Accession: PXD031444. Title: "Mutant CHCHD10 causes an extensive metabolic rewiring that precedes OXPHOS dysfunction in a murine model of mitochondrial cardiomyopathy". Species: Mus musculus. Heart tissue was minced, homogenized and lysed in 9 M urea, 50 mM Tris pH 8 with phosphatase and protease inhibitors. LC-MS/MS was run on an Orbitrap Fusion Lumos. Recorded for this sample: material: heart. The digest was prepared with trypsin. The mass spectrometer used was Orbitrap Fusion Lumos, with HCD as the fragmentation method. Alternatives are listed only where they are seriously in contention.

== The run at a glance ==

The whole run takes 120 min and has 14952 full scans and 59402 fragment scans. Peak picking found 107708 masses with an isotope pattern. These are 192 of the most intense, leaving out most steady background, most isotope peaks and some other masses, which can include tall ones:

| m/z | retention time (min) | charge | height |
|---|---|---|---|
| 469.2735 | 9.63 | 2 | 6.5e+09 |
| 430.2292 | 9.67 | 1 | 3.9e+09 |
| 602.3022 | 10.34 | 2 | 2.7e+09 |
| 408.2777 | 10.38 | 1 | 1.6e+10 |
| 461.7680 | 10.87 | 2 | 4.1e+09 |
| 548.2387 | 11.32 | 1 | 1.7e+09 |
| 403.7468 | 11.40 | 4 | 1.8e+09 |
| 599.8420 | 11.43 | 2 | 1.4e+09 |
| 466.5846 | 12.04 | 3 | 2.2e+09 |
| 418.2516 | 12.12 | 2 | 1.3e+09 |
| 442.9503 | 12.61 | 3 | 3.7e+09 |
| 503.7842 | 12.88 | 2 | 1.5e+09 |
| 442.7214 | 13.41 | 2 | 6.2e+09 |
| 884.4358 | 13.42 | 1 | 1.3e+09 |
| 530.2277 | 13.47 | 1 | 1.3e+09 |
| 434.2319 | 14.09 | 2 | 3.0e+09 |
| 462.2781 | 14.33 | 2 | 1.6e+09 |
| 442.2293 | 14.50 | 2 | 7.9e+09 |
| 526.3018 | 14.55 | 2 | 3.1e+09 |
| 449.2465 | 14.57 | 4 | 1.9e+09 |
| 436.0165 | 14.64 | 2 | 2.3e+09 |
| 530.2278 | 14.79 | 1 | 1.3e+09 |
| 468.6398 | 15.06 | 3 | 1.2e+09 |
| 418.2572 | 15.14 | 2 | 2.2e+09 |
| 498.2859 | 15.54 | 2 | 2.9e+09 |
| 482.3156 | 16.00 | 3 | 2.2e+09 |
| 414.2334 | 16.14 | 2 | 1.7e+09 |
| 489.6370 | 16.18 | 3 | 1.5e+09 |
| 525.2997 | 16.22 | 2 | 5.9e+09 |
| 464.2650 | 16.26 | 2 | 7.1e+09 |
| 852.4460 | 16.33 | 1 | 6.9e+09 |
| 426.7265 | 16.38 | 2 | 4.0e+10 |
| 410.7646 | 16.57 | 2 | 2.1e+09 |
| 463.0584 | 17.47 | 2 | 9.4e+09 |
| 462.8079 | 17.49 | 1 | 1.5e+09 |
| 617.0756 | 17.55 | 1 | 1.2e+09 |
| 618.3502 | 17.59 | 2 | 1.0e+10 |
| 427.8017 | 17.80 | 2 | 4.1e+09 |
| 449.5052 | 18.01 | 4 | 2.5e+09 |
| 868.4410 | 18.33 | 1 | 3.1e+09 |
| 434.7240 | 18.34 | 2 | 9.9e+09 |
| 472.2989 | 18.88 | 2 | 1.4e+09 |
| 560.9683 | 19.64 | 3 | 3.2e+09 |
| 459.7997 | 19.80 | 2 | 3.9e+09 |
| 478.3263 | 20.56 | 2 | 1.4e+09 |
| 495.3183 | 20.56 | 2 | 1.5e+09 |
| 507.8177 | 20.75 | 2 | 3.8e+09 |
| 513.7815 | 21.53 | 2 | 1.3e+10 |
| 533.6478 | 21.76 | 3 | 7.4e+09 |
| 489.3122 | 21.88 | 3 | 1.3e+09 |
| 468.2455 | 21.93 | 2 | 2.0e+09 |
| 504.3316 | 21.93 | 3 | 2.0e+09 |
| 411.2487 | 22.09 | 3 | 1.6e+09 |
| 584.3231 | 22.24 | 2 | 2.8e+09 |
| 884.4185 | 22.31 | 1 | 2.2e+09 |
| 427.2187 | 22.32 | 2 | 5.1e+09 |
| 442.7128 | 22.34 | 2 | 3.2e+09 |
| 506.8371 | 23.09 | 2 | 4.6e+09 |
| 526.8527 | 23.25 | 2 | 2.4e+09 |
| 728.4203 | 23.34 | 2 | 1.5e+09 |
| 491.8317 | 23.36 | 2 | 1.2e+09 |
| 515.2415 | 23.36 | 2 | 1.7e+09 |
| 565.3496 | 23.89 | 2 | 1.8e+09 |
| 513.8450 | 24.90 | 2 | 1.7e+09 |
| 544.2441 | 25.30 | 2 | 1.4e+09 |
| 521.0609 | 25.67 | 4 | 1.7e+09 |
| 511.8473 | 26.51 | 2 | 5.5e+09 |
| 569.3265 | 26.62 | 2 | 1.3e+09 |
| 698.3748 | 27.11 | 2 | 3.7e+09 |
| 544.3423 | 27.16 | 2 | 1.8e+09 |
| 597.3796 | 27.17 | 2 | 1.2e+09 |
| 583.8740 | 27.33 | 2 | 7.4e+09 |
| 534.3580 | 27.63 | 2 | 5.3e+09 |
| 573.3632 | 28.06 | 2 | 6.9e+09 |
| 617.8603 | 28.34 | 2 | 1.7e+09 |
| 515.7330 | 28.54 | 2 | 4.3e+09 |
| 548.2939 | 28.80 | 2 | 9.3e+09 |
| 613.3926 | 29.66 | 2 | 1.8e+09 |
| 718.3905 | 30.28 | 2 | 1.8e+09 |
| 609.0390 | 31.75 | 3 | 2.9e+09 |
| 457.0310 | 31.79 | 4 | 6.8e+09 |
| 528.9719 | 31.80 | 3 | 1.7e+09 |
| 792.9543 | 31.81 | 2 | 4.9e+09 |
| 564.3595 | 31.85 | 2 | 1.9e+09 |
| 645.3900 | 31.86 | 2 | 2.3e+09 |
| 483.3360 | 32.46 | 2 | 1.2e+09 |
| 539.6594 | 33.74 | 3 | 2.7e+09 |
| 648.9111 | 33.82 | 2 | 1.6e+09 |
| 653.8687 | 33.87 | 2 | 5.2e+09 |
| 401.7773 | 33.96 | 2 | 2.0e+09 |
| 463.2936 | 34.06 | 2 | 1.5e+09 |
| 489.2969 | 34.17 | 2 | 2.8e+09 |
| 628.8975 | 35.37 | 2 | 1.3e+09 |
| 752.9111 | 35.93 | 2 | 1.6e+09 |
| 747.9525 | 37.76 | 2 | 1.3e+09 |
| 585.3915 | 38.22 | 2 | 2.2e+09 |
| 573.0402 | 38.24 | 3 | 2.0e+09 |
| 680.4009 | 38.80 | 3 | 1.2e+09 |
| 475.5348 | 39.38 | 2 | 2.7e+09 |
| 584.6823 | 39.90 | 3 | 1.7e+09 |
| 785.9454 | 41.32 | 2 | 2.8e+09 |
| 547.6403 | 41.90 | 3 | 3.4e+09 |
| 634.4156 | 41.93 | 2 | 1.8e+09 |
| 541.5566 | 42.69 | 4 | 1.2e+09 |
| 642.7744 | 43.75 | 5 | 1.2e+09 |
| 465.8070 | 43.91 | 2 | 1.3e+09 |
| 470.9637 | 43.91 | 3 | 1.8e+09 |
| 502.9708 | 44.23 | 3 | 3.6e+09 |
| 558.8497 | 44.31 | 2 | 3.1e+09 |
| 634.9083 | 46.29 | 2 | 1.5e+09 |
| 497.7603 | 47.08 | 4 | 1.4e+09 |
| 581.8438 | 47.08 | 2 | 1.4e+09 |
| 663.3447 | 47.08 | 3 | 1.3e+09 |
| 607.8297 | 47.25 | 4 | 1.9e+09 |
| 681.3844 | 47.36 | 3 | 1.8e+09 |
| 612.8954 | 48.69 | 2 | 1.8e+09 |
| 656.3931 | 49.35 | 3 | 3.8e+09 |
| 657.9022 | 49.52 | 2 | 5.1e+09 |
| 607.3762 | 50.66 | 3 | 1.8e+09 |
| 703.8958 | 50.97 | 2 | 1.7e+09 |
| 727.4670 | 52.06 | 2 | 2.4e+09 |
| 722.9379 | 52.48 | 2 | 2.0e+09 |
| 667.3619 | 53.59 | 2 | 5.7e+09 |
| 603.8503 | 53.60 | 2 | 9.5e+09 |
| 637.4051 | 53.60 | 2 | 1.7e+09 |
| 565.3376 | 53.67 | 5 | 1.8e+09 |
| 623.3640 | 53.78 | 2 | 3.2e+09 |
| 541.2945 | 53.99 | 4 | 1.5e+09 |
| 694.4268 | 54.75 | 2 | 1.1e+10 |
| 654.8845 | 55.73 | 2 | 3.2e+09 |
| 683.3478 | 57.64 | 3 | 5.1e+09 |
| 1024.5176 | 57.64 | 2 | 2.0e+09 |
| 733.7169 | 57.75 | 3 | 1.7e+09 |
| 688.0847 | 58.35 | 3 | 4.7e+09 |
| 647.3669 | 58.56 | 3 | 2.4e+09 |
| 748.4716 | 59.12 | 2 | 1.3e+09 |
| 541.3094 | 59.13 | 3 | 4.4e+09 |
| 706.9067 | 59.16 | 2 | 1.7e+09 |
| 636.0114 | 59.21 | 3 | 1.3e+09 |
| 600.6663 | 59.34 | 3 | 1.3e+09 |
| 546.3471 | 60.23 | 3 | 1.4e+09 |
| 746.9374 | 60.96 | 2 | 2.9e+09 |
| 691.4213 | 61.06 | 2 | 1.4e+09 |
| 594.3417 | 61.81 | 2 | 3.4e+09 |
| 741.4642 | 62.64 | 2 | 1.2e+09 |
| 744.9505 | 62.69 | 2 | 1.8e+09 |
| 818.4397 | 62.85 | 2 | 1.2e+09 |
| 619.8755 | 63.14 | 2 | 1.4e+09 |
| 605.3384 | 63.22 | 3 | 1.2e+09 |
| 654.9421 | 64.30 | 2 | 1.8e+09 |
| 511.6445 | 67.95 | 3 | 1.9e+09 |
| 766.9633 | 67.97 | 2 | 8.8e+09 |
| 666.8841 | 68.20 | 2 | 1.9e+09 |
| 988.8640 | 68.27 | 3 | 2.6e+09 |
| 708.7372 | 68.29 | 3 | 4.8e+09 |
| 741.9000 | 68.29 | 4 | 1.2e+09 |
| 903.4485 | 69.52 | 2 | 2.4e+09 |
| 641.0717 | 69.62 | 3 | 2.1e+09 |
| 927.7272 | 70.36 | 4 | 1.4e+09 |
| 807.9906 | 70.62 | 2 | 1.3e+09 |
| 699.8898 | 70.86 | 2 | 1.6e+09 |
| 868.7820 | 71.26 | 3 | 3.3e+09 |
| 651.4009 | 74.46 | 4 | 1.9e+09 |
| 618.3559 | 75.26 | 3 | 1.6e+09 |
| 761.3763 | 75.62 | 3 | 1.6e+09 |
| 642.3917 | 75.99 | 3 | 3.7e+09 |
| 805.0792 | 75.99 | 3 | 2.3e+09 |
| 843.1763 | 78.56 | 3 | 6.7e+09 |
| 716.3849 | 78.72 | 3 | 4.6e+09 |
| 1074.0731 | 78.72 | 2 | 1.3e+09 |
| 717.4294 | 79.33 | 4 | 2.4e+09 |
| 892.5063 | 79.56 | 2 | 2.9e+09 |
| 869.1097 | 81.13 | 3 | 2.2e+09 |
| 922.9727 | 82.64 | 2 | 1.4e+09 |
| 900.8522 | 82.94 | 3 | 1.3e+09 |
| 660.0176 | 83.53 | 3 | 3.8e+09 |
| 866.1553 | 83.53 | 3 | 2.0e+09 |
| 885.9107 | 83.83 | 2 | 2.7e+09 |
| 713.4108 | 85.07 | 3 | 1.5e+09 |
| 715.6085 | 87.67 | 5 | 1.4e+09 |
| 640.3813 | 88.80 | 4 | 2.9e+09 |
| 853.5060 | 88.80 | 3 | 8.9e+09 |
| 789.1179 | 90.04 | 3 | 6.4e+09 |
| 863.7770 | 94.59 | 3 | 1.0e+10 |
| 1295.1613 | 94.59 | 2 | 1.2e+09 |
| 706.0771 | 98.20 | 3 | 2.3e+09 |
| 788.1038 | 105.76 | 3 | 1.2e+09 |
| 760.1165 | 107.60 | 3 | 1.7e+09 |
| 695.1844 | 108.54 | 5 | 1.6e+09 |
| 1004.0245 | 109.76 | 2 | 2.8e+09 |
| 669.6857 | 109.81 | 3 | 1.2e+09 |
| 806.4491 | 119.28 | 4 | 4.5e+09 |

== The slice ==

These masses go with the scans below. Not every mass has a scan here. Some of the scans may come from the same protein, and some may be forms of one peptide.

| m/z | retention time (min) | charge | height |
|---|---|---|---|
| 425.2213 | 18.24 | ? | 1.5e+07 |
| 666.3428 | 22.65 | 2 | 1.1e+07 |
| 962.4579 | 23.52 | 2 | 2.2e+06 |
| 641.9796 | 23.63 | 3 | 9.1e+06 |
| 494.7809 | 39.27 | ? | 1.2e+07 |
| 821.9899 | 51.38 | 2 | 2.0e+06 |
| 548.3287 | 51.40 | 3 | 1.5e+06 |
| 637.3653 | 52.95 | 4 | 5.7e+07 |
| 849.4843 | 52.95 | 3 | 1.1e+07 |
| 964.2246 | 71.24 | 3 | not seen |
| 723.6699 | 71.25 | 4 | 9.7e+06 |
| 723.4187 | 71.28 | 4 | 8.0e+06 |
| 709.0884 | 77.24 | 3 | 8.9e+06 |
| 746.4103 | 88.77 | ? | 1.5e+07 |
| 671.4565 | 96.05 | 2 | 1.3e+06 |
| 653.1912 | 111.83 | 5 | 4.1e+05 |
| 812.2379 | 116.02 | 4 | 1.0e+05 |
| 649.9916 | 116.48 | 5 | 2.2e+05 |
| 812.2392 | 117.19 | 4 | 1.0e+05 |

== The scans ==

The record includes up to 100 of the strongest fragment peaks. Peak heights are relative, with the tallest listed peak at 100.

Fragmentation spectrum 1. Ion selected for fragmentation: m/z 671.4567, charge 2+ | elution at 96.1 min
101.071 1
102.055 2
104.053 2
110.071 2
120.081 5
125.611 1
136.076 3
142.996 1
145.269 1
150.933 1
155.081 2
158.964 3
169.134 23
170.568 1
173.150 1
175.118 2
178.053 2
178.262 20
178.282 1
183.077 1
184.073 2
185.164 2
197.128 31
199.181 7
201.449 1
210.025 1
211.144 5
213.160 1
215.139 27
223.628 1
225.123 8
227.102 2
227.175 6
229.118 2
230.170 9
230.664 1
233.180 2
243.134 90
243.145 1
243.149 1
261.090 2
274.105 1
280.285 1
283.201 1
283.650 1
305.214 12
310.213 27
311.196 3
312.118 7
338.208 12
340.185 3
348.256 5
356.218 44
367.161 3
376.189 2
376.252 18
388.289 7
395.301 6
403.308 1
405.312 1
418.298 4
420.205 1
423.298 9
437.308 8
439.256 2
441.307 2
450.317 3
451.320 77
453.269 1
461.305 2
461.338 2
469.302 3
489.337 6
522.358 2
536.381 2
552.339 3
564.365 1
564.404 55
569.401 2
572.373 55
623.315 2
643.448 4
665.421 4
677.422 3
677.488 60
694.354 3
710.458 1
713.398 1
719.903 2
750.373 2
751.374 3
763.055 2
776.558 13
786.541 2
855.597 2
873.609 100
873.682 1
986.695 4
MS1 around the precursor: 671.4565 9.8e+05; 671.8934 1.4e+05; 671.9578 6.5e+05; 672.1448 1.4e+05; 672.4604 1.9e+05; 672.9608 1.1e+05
Best match: ELLLPVLIK(+304.21) - confident, 99%
Explained peaks: 102.06 -> a(1), 169.13 -> PV-CO internal, 185.16 -> VL-CO internal, 197.13 -> PV internal, 199.18 -> LL-CO internal, 211.14 -> LP internal, 213.16 -> VL internal, 215.14 -> a(2), 225.12 -> b(2)-H2O, 227.18 -> LL internal, 243.13 -> b(2), 305.21 -> cleaved tag, 310.21 -> LPV internal, 338.21 -> b(3)-H2O, 356.22 -> b(3), 423.30 -> LLPV internal, 437.31 -> y(5) 2+, 441.31 -> a(4), 451.32 -> y(1), 469.30 -> b(4), 564.40 -> y(2), 665.42 -> b(6), 677.49 -> y(3), 776.56 -> y(4), 873.61 -> y(5), 986.70 -> y(6)

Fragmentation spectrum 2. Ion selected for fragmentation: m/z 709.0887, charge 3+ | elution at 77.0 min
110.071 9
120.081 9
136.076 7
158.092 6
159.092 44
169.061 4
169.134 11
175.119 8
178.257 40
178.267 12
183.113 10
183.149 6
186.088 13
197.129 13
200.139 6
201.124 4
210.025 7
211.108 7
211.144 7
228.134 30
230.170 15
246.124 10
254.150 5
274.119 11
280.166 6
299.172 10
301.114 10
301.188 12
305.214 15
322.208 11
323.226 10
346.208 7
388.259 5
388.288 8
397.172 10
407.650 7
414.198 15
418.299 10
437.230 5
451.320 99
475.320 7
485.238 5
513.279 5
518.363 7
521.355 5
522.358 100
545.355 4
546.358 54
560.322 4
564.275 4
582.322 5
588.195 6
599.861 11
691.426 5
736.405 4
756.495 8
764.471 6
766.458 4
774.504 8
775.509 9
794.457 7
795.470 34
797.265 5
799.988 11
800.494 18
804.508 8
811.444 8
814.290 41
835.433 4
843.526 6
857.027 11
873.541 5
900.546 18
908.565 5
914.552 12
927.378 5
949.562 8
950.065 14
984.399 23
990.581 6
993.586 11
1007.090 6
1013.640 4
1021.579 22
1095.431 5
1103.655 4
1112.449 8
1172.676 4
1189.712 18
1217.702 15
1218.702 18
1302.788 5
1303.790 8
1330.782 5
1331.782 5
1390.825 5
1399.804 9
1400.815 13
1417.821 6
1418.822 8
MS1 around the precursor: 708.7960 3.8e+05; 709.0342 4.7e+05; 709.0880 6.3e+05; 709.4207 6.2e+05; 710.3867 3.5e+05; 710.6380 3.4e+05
Best match: INADIAGRPLPVISWAK(+304.21) - confident, 99%
Explained peaks: 159.09 -> imm. W, 200.14 -> a(2), 211.11 -> b(2)-NH3, 228.13 -> b(2), 299.17 -> b(3), 301.11 -> NAD internal, 305.21 -> cleaved tag, 346.21 -> y(3)-NH3 2+, 397.17 -> b(4)-NH3, 414.20 -> b(4), 451.32 -> y(1), 522.36 -> y(2), 764.47 -> y(11) 2+, 795.47 -> y(4), 799.99 -> y(12) 2+, 800.49 -> y(12) 2+ isotope, 811.44 -> b(8), 949.56 -> y(15) 2+, 950.07 -> y(15) 2+ isotope, 993.59 -> a(10), 1021.58 -> b(10), 1189.71 -> a(12), 1217.70 -> b(12), 1218.70 -> b(12) isotope, 1302.79 -> a(13), 1330.78 -> b(13), 1331.78 -> b(13) isotope, 1399.80 -> b(14)-H2O, 1400.82 -> b(14)-H2O isotope, 1417.82 -> b(14), 1418.82 -> b(14) isotope

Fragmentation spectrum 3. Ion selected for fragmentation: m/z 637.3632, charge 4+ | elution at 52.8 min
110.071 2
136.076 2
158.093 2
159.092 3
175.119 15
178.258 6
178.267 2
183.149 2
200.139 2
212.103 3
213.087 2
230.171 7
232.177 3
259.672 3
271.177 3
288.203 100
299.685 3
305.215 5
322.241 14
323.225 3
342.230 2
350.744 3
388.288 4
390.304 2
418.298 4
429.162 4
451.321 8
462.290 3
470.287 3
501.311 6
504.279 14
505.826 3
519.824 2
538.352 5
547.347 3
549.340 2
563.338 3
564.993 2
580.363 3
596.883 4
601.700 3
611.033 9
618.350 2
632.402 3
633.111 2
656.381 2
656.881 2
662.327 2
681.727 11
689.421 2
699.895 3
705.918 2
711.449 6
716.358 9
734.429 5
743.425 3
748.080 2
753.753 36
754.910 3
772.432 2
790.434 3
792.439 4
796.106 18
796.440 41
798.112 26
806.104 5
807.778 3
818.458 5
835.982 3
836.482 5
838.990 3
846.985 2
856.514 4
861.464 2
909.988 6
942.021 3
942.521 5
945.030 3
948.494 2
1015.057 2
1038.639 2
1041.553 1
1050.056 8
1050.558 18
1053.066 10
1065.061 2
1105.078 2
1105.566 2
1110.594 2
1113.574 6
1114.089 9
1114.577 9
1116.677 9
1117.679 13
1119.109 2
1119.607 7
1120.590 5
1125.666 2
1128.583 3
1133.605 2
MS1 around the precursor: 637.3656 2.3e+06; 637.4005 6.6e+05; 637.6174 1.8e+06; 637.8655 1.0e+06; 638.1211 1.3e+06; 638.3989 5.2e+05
Best match: (+304.21)-GRPIPNVSWSK(+304.21)PDTDLR - confident, 99%
Explained peaks: 158.09 -> y(1)-NH3, 159.09 -> imm. W, 175.12 -> y(1), 212.10 -> PN internal, 213.09 -> PD internal, 259.67 -> b(2) 2+, 271.18 -> y(2)-NH3, 288.20 -> y(2), 299.69 -> b(3)-NH3 2+, 305.22 -> cleaved tag, 429.16 -> PDTD internal, 470.29 -> b(6) 2+, 501.31 -> b(2)-NH3, 504.28 -> y(4), 519.82 -> b(7) 2+, 563.34 -> b(8) 2+, 611.03 -> b(11) 3+, 618.35 -> y(8) 2+, 633.11 -> precursor-NH3 4+, 656.38 -> b(9) 2+, 656.88 -> b(9) 2+ isotope, 681.73 -> b(13) 3+, 699.90 -> b(10) 2+, 711.45 -> b(4)-NH3, 716.36 -> y(6), 753.75 -> b(15) 3+, 754.91 -> y(10) 2+, 861.46 -> y(12) 2+, 909.99 -> y(13) 2+, 1015.06 -> y(15) 2+, 1038.64 -> b(7), 1125.67 -> b(8)

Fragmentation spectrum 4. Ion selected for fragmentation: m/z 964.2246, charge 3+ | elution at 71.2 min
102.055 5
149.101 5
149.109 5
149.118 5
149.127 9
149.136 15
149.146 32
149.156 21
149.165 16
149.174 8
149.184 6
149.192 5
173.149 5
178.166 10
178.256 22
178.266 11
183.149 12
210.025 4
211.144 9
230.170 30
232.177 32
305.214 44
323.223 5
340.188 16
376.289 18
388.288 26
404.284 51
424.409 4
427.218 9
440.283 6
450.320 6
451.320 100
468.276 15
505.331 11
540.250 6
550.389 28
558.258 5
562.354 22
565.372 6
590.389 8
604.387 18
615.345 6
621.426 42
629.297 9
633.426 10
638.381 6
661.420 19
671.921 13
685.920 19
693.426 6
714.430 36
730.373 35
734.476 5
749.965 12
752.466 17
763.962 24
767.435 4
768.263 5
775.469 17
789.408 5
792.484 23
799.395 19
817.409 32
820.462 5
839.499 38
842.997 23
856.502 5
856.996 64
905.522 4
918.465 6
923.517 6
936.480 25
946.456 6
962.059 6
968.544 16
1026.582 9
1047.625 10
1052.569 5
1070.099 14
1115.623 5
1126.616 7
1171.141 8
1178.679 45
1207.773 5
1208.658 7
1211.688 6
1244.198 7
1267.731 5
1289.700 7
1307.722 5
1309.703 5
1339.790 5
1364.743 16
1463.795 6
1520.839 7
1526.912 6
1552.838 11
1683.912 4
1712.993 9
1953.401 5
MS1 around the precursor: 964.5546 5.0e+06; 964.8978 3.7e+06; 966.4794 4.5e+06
Best match: (+304.21)-VTGVNK(+304.21)YGVGEPLESMAVK(+304.21) - confident, 99%
Explained peaks: 102.06 -> imm. E, 183.15 -> PL-CO internal, 211.14 -> PL internal, 305.21 -> cleaved tag, 340.19 -> EPL internal, 376.29 -> a(1), 404.28 -> b(1), 427.22 -> PLES internal, 451.32 -> y(1), 505.33 -> b(2), 550.39 -> y(2), 558.26 -> PLESM internal, 562.35 -> b(3), 604.39 -> b(6) 2+, 621.43 -> y(3), 629.30 -> PLESMA internal, 633.43 -> a(4), 661.42 -> b(4), 685.92 -> b(7) 2+, 714.43 -> b(8) 2+, 752.47 -> y(4), 763.96 -> b(9) 2+, 767.44 -> NK(+304.21)YG internal, 775.47 -> b(5), 792.48 -> b(10) 2+, 839.50 -> y(5), 857.00 -> b(11) 2+, 905.52 -> b(12) 2+, 962.06 -> b(13) 2+, 968.54 -> y(6), 1026.58 -> b(14) 2+, 1070.10 -> b(15) 2+, 1115.62 -> y(15) 2+, 1126.62 -> b(16)-H2O 2+, 1171.14 -> b(17) 2+, 1178.68 -> y(8), 1207.77 -> b(6), 1244.20 -> y(18) 2+, 1289.70 -> y(9)-H2O, 1307.72 -> y(9), 1364.74 -> y(10), 1520.84 -> y(12), 1526.91 -> b(9), 1683.91 -> y(13), 1712.99 -> b(11)

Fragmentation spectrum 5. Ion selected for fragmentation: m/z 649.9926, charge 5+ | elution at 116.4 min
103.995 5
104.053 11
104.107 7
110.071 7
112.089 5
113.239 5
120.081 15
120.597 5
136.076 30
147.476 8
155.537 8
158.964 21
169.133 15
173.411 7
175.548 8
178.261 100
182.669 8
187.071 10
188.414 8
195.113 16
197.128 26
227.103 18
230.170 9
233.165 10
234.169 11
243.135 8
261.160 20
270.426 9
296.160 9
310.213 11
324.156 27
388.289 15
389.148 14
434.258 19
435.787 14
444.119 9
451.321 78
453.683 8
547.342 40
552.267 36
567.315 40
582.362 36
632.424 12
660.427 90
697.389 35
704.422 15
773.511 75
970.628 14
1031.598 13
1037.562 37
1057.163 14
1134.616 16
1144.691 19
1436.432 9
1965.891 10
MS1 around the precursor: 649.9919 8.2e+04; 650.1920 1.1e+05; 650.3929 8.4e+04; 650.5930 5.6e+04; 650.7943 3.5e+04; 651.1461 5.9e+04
Best match: (+304.21)-ELLLPVLIK(+304.21)DQLEPPEIDMK(+304.21) - fairly confident, 90%
Explained peaks: 104.05 -> imm. M, 310.21 -> LPV internal, 324.16 -> EPP internal, 434.26 -> b(1), 451.32 -> y(1), 547.34 -> b(2), 552.27 -> PPEID internal, 567.32 -> y(7) 2+, 582.36 -> y(2), 660.43 -> b(3), 697.39 -> y(3), 773.51 -> b(4), 970.63 -> PVLIK(+304.21)D internal, 1057.16 -> b(13) 2+

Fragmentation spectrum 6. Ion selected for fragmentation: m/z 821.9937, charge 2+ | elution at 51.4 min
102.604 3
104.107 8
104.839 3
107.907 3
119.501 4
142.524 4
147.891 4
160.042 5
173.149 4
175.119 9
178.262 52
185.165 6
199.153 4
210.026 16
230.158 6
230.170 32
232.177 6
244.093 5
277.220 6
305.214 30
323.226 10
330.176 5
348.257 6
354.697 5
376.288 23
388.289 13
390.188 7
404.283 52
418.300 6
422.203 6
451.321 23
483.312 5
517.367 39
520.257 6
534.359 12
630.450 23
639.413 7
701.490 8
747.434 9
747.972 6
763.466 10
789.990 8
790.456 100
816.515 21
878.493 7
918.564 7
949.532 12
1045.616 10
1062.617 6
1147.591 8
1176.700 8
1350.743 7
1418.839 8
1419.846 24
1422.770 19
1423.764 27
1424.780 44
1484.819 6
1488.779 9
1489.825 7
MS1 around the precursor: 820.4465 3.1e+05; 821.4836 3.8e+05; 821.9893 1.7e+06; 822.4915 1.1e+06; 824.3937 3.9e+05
Best match: (+304.21)-VLIADTQM(+15.99)K(+304.21) - confident, 99%
Explained peaks: 305.21 -> cleaved tag, 376.29 -> a(1), 404.28 -> b(1), 451.32 -> y(1), 517.37 -> b(2), 534.36 -> y(2)-CH4SO, 630.45 -> b(3), 701.49 -> b(4), 763.47 -> y(4)-CH4SO, 789.99 -> precursor-CH4SO 2+, 816.52 -> b(5), 878.49 -> y(5)-CH4SO, 949.53 -> y(6)-CH4SO, 1045.62 -> b(7), 1062.62 -> y(7)-CH4SO

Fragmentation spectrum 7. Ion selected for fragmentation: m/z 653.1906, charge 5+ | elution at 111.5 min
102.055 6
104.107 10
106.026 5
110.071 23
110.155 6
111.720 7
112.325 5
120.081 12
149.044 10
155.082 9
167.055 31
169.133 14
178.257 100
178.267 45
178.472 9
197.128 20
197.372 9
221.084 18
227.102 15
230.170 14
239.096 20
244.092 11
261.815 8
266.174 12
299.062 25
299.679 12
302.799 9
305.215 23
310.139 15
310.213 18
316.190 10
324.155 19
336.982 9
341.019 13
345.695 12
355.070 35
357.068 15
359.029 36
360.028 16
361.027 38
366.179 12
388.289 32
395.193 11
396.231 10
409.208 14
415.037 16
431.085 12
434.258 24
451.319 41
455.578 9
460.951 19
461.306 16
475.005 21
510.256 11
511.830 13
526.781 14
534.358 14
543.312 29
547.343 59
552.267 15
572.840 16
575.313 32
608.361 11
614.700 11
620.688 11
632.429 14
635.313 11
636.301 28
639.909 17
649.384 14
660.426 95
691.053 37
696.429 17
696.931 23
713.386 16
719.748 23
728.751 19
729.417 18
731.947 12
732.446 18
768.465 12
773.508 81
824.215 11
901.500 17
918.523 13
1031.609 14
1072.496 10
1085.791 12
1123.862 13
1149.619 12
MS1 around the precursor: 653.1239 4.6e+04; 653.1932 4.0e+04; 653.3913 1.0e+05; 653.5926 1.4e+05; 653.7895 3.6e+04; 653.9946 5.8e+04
Relative to scan 5, the neutral mass is about 15.99 Da heavier. Recurring here: that scan's b(1), b(2), b(3), b(4) and y(1). Moved by the same mass, divided by the ion's charge: scan 5's y(3) to 713.39, y(7) 2+ to 575.31.
Best match: (+304.21)-ELLLPVLIK(+304.21)DQLEPPEIDM(+15.99)K(+304.21) - fairly confident, 90%
Explained peaks: 102.06 -> imm. E, 299.68 -> y(2) 2+, 305.22 -> cleaved tag, 310.21 -> LPV internal, 324.16 -> EPP internal, 434.26 -> b(1), 451.32 -> y(1), 526.78 -> y(6) 2+, 534.36 -> y(2)-CH4SO, 543.31 -> y(7)-CH4SO 2+, 547.34 -> b(2), 552.27 -> PPEID internal, 575.31 -> y(7) 2+, 632.43 -> a(3), 649.38 -> y(3)-CH4SO, 660.43 -> b(3), 713.39 -> y(3), 773.51 -> b(4), 1149.62 -> y(7)

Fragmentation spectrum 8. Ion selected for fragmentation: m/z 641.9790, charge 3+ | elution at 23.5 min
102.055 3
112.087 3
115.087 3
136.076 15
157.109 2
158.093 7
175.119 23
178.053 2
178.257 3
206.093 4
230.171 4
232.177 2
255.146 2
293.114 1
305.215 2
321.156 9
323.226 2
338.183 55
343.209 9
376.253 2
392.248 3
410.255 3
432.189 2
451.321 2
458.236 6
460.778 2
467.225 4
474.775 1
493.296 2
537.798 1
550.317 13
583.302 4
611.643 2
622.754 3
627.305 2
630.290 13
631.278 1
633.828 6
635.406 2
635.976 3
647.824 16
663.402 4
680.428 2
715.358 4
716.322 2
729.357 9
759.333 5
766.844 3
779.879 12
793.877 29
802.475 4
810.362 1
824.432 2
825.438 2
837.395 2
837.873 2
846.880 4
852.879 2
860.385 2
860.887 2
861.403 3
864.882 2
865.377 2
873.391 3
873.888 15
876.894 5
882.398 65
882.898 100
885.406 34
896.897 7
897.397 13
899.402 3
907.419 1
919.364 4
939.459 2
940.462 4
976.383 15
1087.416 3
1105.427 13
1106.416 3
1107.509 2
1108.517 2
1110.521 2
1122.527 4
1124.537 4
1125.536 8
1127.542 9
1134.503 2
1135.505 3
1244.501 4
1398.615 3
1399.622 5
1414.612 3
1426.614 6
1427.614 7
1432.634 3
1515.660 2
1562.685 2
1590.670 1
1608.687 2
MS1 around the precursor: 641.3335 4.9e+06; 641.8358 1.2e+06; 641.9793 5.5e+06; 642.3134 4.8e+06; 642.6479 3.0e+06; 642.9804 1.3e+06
Best match: (+304.21)-STGLREGC(+57.02)EYEYR - confident, 99%
Explained peaks: 102.06 -> imm. E, 112.09 -> imm. R-NH3, 136.08 -> imm. Y, 157.11 -> y(1)-H2O, 158.09 -> y(1)-NH3, 175.12 -> y(1), 305.22 -> cleaved tag, 321.16 -> y(2)-NH3, 338.18 -> y(2), 392.25 -> b(1), 410.26 -> b(5) 2+, 467.23 -> y(3), 474.78 -> b(6) 2+, 493.30 -> b(2), 550.32 -> b(3), 583.30 -> b(8) 2+, 622.75 -> y(9)-NH3 2+, 630.29 -> y(4), 635.41 -> a(4), 635.98 -> precursor-H2O 3+, 647.82 -> b(9) 2+, 663.40 -> b(4), 716.32 -> y(11) 2+, 729.36 -> b(10) 2+, 759.33 -> y(5), 766.84 -> y(12) 2+, 793.88 -> b(11) 2+, 802.48 -> b(5)-NH3, 919.36 -> y(6), 976.38 -> y(7), 1087.42 -> y(8)-H2O, 1105.43 -> y(8), 1244.50 -> y(9)-NH3, 1414.61 -> y(11)-NH3, 1515.66 -> y(12)-NH3

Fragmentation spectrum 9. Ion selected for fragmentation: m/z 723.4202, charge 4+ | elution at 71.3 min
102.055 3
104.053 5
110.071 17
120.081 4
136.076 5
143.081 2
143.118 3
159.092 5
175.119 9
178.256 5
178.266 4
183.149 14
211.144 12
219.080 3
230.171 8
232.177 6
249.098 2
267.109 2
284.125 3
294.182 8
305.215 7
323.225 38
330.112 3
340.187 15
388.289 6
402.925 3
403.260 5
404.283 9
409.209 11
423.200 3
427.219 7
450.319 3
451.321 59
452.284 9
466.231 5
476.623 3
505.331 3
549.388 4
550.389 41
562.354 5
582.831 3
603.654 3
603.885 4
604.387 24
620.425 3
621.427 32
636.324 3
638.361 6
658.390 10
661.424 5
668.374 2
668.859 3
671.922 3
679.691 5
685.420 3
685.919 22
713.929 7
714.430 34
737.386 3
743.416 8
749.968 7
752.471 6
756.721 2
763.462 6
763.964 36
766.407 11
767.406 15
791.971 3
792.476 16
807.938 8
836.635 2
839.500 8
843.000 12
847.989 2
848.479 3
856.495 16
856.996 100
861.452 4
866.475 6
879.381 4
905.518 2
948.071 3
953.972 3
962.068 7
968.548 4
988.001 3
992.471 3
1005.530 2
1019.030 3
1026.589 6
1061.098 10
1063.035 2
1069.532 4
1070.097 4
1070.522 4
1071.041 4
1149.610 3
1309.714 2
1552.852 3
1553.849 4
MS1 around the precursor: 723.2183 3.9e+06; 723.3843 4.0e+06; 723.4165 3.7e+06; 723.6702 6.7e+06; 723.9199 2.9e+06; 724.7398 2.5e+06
The same neutral mass as scan 4, in a different charge state and at about the same time. Recurring here: scan 4's b(14) 2+, b(15) 2+, y(1), y(2), y(3), y(4), y(5) and y(6).
Best match: (+304.21)-VTGVNK(+304.21)YGVGEPLESMAVK(+304.21) - confident, 99%
Explained peaks: 102.06 -> imm. E, 104.05 -> imm. M, 136.08 -> imm. Y, 183.15 -> PL-CO internal, 211.14 -> PL internal, 219.08 -> SM internal, 284.13 -> GEP internal, 305.22 -> cleaved tag, 340.19 -> EPL internal, 404.28 -> b(1), 427.22 -> PLES internal, 451.32 -> y(1), 505.33 -> b(2), 550.39 -> y(2), 562.35 -> b(3), 604.39 -> b(6) 2+, 621.43 -> y(3), 661.42 -> b(4), 685.92 -> b(7) 2+, 714.43 -> b(8) 2+, 752.47 -> y(4), 763.96 -> b(9) 2+, 792.48 -> b(10) 2+, 839.50 -> y(5), 847.99 -> b(11)-H2O 2+, 848.48 -> b(11)-NH3 2+, 857.00 -> b(11) 2+, 905.52 -> b(12) 2+, 962.07 -> b(13) 2+, 968.55 -> y(6), 1026.59 -> b(14) 2+, 1061.10 -> b(15)-H2O 2+, 1070.10 -> b(15) 2+

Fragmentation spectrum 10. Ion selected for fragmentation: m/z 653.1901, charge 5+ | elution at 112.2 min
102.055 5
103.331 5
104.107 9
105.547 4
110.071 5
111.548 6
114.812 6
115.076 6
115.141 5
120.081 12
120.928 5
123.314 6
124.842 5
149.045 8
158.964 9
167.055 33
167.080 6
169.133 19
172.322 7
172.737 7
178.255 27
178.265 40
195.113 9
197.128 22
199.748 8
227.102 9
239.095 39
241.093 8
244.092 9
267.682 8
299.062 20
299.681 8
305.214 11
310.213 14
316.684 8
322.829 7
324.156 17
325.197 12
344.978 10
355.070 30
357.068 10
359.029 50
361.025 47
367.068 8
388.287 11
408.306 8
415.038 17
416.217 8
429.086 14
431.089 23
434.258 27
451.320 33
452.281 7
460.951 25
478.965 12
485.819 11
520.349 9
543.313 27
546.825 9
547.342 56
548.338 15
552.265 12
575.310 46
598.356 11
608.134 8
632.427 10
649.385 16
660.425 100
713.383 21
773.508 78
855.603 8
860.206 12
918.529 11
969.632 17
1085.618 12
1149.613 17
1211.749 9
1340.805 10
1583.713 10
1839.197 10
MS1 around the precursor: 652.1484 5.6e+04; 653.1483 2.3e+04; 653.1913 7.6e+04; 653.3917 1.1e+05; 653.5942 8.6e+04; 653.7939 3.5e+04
Same precursor as scan 7. Shared peaks include scan 7's b(2), b(3), b(4), y(1), y(2) 2+, y(3), y(7) and y(7) 2+.
Best match: (+304.21)-ELLLPVLIK(+304.21)DQLEPPEIDM(+15.99)K(+304.21) - fairly confident, 90%
Explained peaks: 102.06 -> imm. E, 267.68 -> y(2)-CH4SO 2+, 299.68 -> y(2) 2+, 305.21 -> cleaved tag, 310.21 -> LPV internal, 324.16 -> EPP internal, 434.26 -> b(1), 451.32 -> y(1), 543.31 -> y(7)-CH4SO 2+, 547.34 -> b(2), 552.27 -> PPEID internal, 575.31 -> y(7) 2+, 598.36 -> y(2), 632.43 -> a(3), 649.39 -> y(3)-CH4SO, 660.43 -> b(3), 713.38 -> y(3), 773.51 -> b(4), 855.60 -> PVLIK(+304.21) internal, 969.63 -> b(6), 1085.62 -> y(7)-CH4SO, 1149.61 -> y(7)

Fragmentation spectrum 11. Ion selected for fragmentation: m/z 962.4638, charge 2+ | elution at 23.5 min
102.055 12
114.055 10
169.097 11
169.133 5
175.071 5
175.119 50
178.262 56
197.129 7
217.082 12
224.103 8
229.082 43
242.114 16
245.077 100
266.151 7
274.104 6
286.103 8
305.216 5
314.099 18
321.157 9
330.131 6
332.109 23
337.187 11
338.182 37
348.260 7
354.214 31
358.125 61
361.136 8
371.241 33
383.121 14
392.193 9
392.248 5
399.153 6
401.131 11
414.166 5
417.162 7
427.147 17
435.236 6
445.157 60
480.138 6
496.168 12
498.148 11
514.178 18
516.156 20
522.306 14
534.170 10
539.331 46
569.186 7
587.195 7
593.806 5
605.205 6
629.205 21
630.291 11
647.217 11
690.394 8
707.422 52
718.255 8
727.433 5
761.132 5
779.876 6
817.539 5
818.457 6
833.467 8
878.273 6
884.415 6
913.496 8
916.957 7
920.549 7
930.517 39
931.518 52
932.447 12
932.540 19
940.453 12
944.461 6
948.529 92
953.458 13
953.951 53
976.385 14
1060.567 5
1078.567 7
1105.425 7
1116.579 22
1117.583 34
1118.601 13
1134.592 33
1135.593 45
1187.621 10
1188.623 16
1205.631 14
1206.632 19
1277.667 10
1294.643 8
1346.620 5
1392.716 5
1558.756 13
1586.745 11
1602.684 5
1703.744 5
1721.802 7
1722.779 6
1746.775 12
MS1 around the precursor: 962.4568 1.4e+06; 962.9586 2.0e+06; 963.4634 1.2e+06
The same neutral mass as scan 8, at another charge and at about the same time. Recurring here: scan 8's b(1), y(1), y(2), y(4), y(7) and y(8).
Best match: (+304.21)-STGLREGC(+57.02)EYEYR - confident, 98%
Explained peaks: 102.06 -> imm. E, 175.12 -> y(1), 305.22 -> cleaved tag, 321.16 -> y(2)-NH3, 338.18 -> y(2), 392.25 -> b(1), 630.29 -> y(4), 931.52 -> b(6)-NH3, 953.46 -> precursor-H2O 2+, 953.95 -> precursor-NH3 2+, 976.39 -> y(7), 1105.43 -> y(8), 1294.64 -> b(9), 1558.76 -> a(11), 1586.75 -> b(11)

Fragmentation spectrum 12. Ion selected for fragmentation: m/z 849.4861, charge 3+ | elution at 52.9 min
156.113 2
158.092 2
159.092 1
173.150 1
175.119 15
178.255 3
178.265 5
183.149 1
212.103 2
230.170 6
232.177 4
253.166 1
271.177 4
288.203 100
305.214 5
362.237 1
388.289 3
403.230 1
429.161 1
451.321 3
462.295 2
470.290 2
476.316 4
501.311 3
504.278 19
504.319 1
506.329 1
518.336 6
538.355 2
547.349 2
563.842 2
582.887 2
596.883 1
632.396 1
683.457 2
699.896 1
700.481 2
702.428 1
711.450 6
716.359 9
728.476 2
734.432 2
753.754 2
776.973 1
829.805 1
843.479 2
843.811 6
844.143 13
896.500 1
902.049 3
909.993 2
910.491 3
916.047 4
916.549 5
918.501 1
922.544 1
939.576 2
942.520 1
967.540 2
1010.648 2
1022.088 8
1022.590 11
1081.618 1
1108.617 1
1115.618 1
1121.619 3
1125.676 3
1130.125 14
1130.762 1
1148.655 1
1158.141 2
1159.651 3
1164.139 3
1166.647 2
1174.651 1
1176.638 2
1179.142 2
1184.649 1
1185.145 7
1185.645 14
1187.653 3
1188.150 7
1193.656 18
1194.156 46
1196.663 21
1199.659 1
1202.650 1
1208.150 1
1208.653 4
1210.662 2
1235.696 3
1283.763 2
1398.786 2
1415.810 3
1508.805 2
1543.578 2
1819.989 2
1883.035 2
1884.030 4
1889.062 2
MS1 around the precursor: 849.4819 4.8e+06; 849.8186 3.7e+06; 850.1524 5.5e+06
The same neutral mass as scan 3, at another charge and at about the same time. The peaks in common include that scan's b(6) 2+, b(8), b(10) 2+, y(1), y(2), y(4), y(6) and y(13) 2+.
Best match: (+304.21)-GRPIPNVSWSK(+304.21)PDTDLR - confident, 99%
Explained peaks: 158.09 -> y(1)-NH3, 159.09 -> imm. W, 175.12 -> y(1), 212.10 -> PN internal, 271.18 -> y(2)-NH3, 288.20 -> y(2), 305.21 -> cleaved tag, 362.24 -> b(1), 403.23 -> y(3), 429.16 -> PDTD internal, 470.29 -> b(6) 2+, 501.31 -> b(2)-NH3, 504.28 -> y(4), 518.34 -> b(2), 699.90 -> b(10) 2+, 700.48 -> a(4), 711.45 -> b(4)-NH3, 716.36 -> y(6), 728.48 -> b(4), 843.48 -> precursor-H2O 3+, 843.81 -> precursor-NH3 3+, 844.14 -> precursor-NH3 3+ isotope, 909.99 -> y(13) 2+, 910.49 -> y(13) 2+ isotope, 916.05 -> b(11) 2+, 916.55 -> b(11) 2+ isotope, 922.54 -> b(6)-NH3, 939.58 -> b(6), 1022.09 -> b(13) 2+, 1022.59 -> b(13) 2+ isotope, 1121.62 -> b(15)-NH3 2+, 1125.68 -> b(8), 1130.13 -> b(15) 2+, 1148.66 -> y(7), 1235.70 -> y(8), 1398.79 -> b(10), 1508.81 -> y(10)

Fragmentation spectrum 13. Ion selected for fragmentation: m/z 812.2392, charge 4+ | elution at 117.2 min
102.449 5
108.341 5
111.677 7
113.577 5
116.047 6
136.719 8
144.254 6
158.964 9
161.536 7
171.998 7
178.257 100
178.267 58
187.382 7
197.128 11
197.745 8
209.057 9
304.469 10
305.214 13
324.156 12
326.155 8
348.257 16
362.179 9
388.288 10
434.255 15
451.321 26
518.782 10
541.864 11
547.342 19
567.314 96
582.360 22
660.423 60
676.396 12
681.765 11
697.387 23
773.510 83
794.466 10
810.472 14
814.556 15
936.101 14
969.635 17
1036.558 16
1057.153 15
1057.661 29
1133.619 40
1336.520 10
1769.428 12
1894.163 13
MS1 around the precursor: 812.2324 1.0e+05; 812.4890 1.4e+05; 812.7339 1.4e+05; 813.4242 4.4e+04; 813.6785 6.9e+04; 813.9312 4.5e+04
The same neutral mass as scan 5, in a different charge state. Shared peaks include scan 5's b(2), b(3), b(4), b(13) 2+, y(1), y(2), y(3) and y(7) 2+.
Best match: (+304.21)-ELLLPVLIK(+304.21)DQLEPPEIDMK(+304.21) - confident, 99%
Explained peaks: 197.13 -> PV internal, 305.21 -> cleaved tag, 324.16 -> EPP internal, 434.26 -> b(1), 451.32 -> y(1), 518.78 -> y(6) 2+, 547.34 -> b(2), 567.31 -> y(7) 2+, 582.36 -> y(2), 660.42 -> b(3), 676.40 -> K(+304.21)DQ internal, 697.39 -> y(3), 773.51 -> b(4), 810.47 -> y(4), 814.56 -> b(9) 2+, 936.10 -> b(11) 2+, 969.64 -> b(6), 1036.56 -> y(6), 1057.15 -> b(13) 2+, 1057.66 -> b(13) 2+ isotope, 1133.62 -> y(7)

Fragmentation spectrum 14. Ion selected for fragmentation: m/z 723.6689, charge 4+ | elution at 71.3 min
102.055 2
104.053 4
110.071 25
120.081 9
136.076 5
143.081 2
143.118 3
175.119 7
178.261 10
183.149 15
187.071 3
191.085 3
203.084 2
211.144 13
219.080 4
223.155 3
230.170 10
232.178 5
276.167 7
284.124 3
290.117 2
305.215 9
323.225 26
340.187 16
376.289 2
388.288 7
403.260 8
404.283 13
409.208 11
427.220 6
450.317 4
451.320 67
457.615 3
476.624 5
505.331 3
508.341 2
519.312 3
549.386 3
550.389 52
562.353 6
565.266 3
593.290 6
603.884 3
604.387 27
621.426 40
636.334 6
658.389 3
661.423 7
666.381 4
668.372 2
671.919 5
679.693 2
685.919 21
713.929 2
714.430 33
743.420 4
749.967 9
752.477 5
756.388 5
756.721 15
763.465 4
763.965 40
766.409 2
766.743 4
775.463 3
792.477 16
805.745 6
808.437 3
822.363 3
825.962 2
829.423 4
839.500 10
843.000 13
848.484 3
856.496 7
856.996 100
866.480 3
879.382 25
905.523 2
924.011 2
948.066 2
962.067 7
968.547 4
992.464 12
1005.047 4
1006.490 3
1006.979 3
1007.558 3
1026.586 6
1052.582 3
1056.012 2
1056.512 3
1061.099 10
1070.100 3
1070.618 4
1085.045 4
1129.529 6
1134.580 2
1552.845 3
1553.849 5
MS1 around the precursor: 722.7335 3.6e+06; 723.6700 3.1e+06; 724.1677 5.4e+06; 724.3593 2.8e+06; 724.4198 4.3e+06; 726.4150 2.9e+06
Best match: (+304.21)-VTGVNK(+304.21)YGVGEPLESMAVK(+304.21) picked at isotope +1 - confident, 99%
Explained peaks: 102.06 -> imm. E, 104.05 -> imm. M, 136.08 -> imm. Y, 183.15 -> PL-CO internal, 187.07 -> GE internal, 191.09 -> SM-CO internal, 203.08 -> MA internal, 211.14 -> PL internal, 219.08 -> SM internal, 284.12 -> GEP internal, 290.12 -> SMA internal, 305.22 -> cleaved tag, 340.19 -> EPL internal, 376.29 -> a(1), 404.28 -> b(1), 427.22 -> PLES internal, 451.32 -> y(1), 505.33 -> b(2), 550.39 -> y(2), 562.35 -> b(3), 604.39 -> b(6) 2+, 621.43 -> y(3), 661.42 -> b(4), 685.92 -> b(7) 2+, 714.43 -> b(8) 2+, 763.97 -> b(9) 2+, 775.46 -> b(5), 792.48 -> b(10) 2+, 839.50 -> y(5), 848.48 -> b(11)-NH3 2+, 857.00 -> b(11) 2+, 905.52 -> b(12) 2+, 962.07 -> b(13) 2+, 968.55 -> y(6), 1026.59 -> b(14) 2+, 1061.10 -> b(15)-H2O 2+, 1070.10 -> b(15) 2+

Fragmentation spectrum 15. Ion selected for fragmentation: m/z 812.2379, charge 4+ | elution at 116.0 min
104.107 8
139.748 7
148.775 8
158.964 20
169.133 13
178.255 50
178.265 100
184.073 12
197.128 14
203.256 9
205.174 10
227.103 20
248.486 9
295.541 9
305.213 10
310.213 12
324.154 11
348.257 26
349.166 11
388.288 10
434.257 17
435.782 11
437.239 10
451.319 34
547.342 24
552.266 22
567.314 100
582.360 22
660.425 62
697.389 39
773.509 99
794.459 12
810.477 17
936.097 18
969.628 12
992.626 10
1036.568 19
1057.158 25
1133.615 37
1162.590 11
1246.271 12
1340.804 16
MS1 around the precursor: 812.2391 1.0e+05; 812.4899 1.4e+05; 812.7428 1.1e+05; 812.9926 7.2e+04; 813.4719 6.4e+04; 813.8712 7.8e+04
The same neutral mass as scan 5, in a different charge state and at about the same time. Shared peaks include that scan's b(2), b(3), b(4), b(13) 2+, y(1), y(2), y(3) and y(7) 2+.
Best match: (+304.21)-ELLLPVLIK(+304.21)DQLEPPEIDMK(+304.21) - confident, 99%
Explained peaks: 169.13 -> PV-CO internal, 197.13 -> PV internal, 227.10 -> EP internal, 305.21 -> cleaved tag, 310.21 -> LPV internal, 324.15 -> EPP internal, 434.26 -> b(1), 437.24 -> LEPP internal, 451.32 -> y(1), 547.34 -> b(2), 552.27 -> PPEID internal, 567.31 -> y(7) 2+, 582.36 -> y(2), 660.43 -> b(3), 697.39 -> y(3), 773.51 -> b(4), 810.48 -> y(4), 936.10 -> b(11) 2+, 969.63 -> b(6), 1036.57 -> y(6), 1057.16 -> b(13) 2+, 1133.62 -> y(7)

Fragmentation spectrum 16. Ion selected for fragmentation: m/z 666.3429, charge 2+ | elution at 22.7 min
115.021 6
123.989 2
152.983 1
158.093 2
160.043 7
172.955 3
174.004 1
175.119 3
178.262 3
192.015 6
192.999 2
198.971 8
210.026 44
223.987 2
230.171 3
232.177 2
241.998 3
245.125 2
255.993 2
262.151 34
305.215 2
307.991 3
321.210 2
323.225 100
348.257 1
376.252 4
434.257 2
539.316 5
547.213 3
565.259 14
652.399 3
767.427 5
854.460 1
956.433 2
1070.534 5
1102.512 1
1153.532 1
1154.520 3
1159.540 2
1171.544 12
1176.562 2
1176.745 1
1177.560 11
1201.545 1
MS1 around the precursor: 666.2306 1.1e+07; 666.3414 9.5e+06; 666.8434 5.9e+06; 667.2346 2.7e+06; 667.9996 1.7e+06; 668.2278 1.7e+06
Best match: (+304.21)-AYIDSTDSR - confident, 99%
Explained peaks: 158.09 -> y(1)-NH3, 175.12 -> y(1), 245.13 -> y(2)-NH3, 262.15 -> y(2), 305.22 -> cleaved tag, 348.26 -> a(1), 376.25 -> b(1), 539.32 -> b(2), 565.26 -> y(5), 652.40 -> b(3), 767.43 -> b(4), 854.46 -> b(5), 956.43 -> y(8), 1070.53 -> b(7)

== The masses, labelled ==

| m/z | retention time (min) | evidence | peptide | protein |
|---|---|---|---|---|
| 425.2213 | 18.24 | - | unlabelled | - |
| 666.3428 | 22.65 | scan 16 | (+304.21)-AYIDSTDSR | Ttn |
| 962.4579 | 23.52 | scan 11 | (+304.21)-STGLREGC(+57.02)EYEYR | Ttn |
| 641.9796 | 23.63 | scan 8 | (+304.21)-STGLREGC(+57.02)EYEYR | Ttn |
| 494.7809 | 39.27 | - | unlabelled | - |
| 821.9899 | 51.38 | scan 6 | (+304.21)-VLIADTQM(+15.99)K(+304.21) | Ttn |
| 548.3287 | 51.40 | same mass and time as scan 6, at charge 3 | (+304.21)-VLIADTQM(+15.99)K(+304.21) | Ttn |
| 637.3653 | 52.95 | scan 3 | (+304.21)-GRPIPNVSWSK(+304.21)PDTDLR | Ttn |
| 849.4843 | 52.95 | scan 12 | (+304.21)-GRPIPNVSWSK(+304.21)PDTDLR | Ttn |
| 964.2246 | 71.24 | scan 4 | (+304.21)-VTGVNK(+304.21)YGVGEPLESMAVK(+304.21) | Ttn |
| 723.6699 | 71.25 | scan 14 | (+304.21)-VTGVNK(+304.21)YGVGEPLESMAVK(+304.21) picked at isotope +1 | Ttn |
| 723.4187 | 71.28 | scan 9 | (+304.21)-VTGVNK(+304.21)YGVGEPLESMAVK(+304.21) | Ttn |
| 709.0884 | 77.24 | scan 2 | INADIAGRPLPVISWAK(+304.21) | Ttn |
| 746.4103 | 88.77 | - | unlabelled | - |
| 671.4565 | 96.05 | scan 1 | ELLLPVLIK(+304.21) | Ttn |
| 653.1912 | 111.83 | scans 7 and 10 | (+304.21)-ELLLPVLIK(+304.21)DQLEPPEIDM(+15.99)K(+304.21) | Ttn |
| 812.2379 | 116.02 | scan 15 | (+304.21)-ELLLPVLIK(+304.21)DQLEPPEIDMK(+304.21) | Ttn |
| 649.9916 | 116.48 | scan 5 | (+304.21)-ELLLPVLIK(+304.21)DQLEPPEIDMK(+304.21) | Ttn |
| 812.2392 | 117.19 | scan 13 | (+304.21)-ELLLPVLIK(+304.21)DQLEPPEIDMK(+304.21) | Ttn |

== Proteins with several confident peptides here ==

- Scans 1, 2, 3, 4, 5, 6, 7, 8, 9, 10, 11, 12, 13, 14, 15 and 16: 8 peptides of Titin (Ttn, A2ASS6). These scans cover residues 27428-27436, 27598-27614, 27746-27764, 27833-27845, 28001-28017, 28020-28028 and 28249-28268 of its 35213 residues.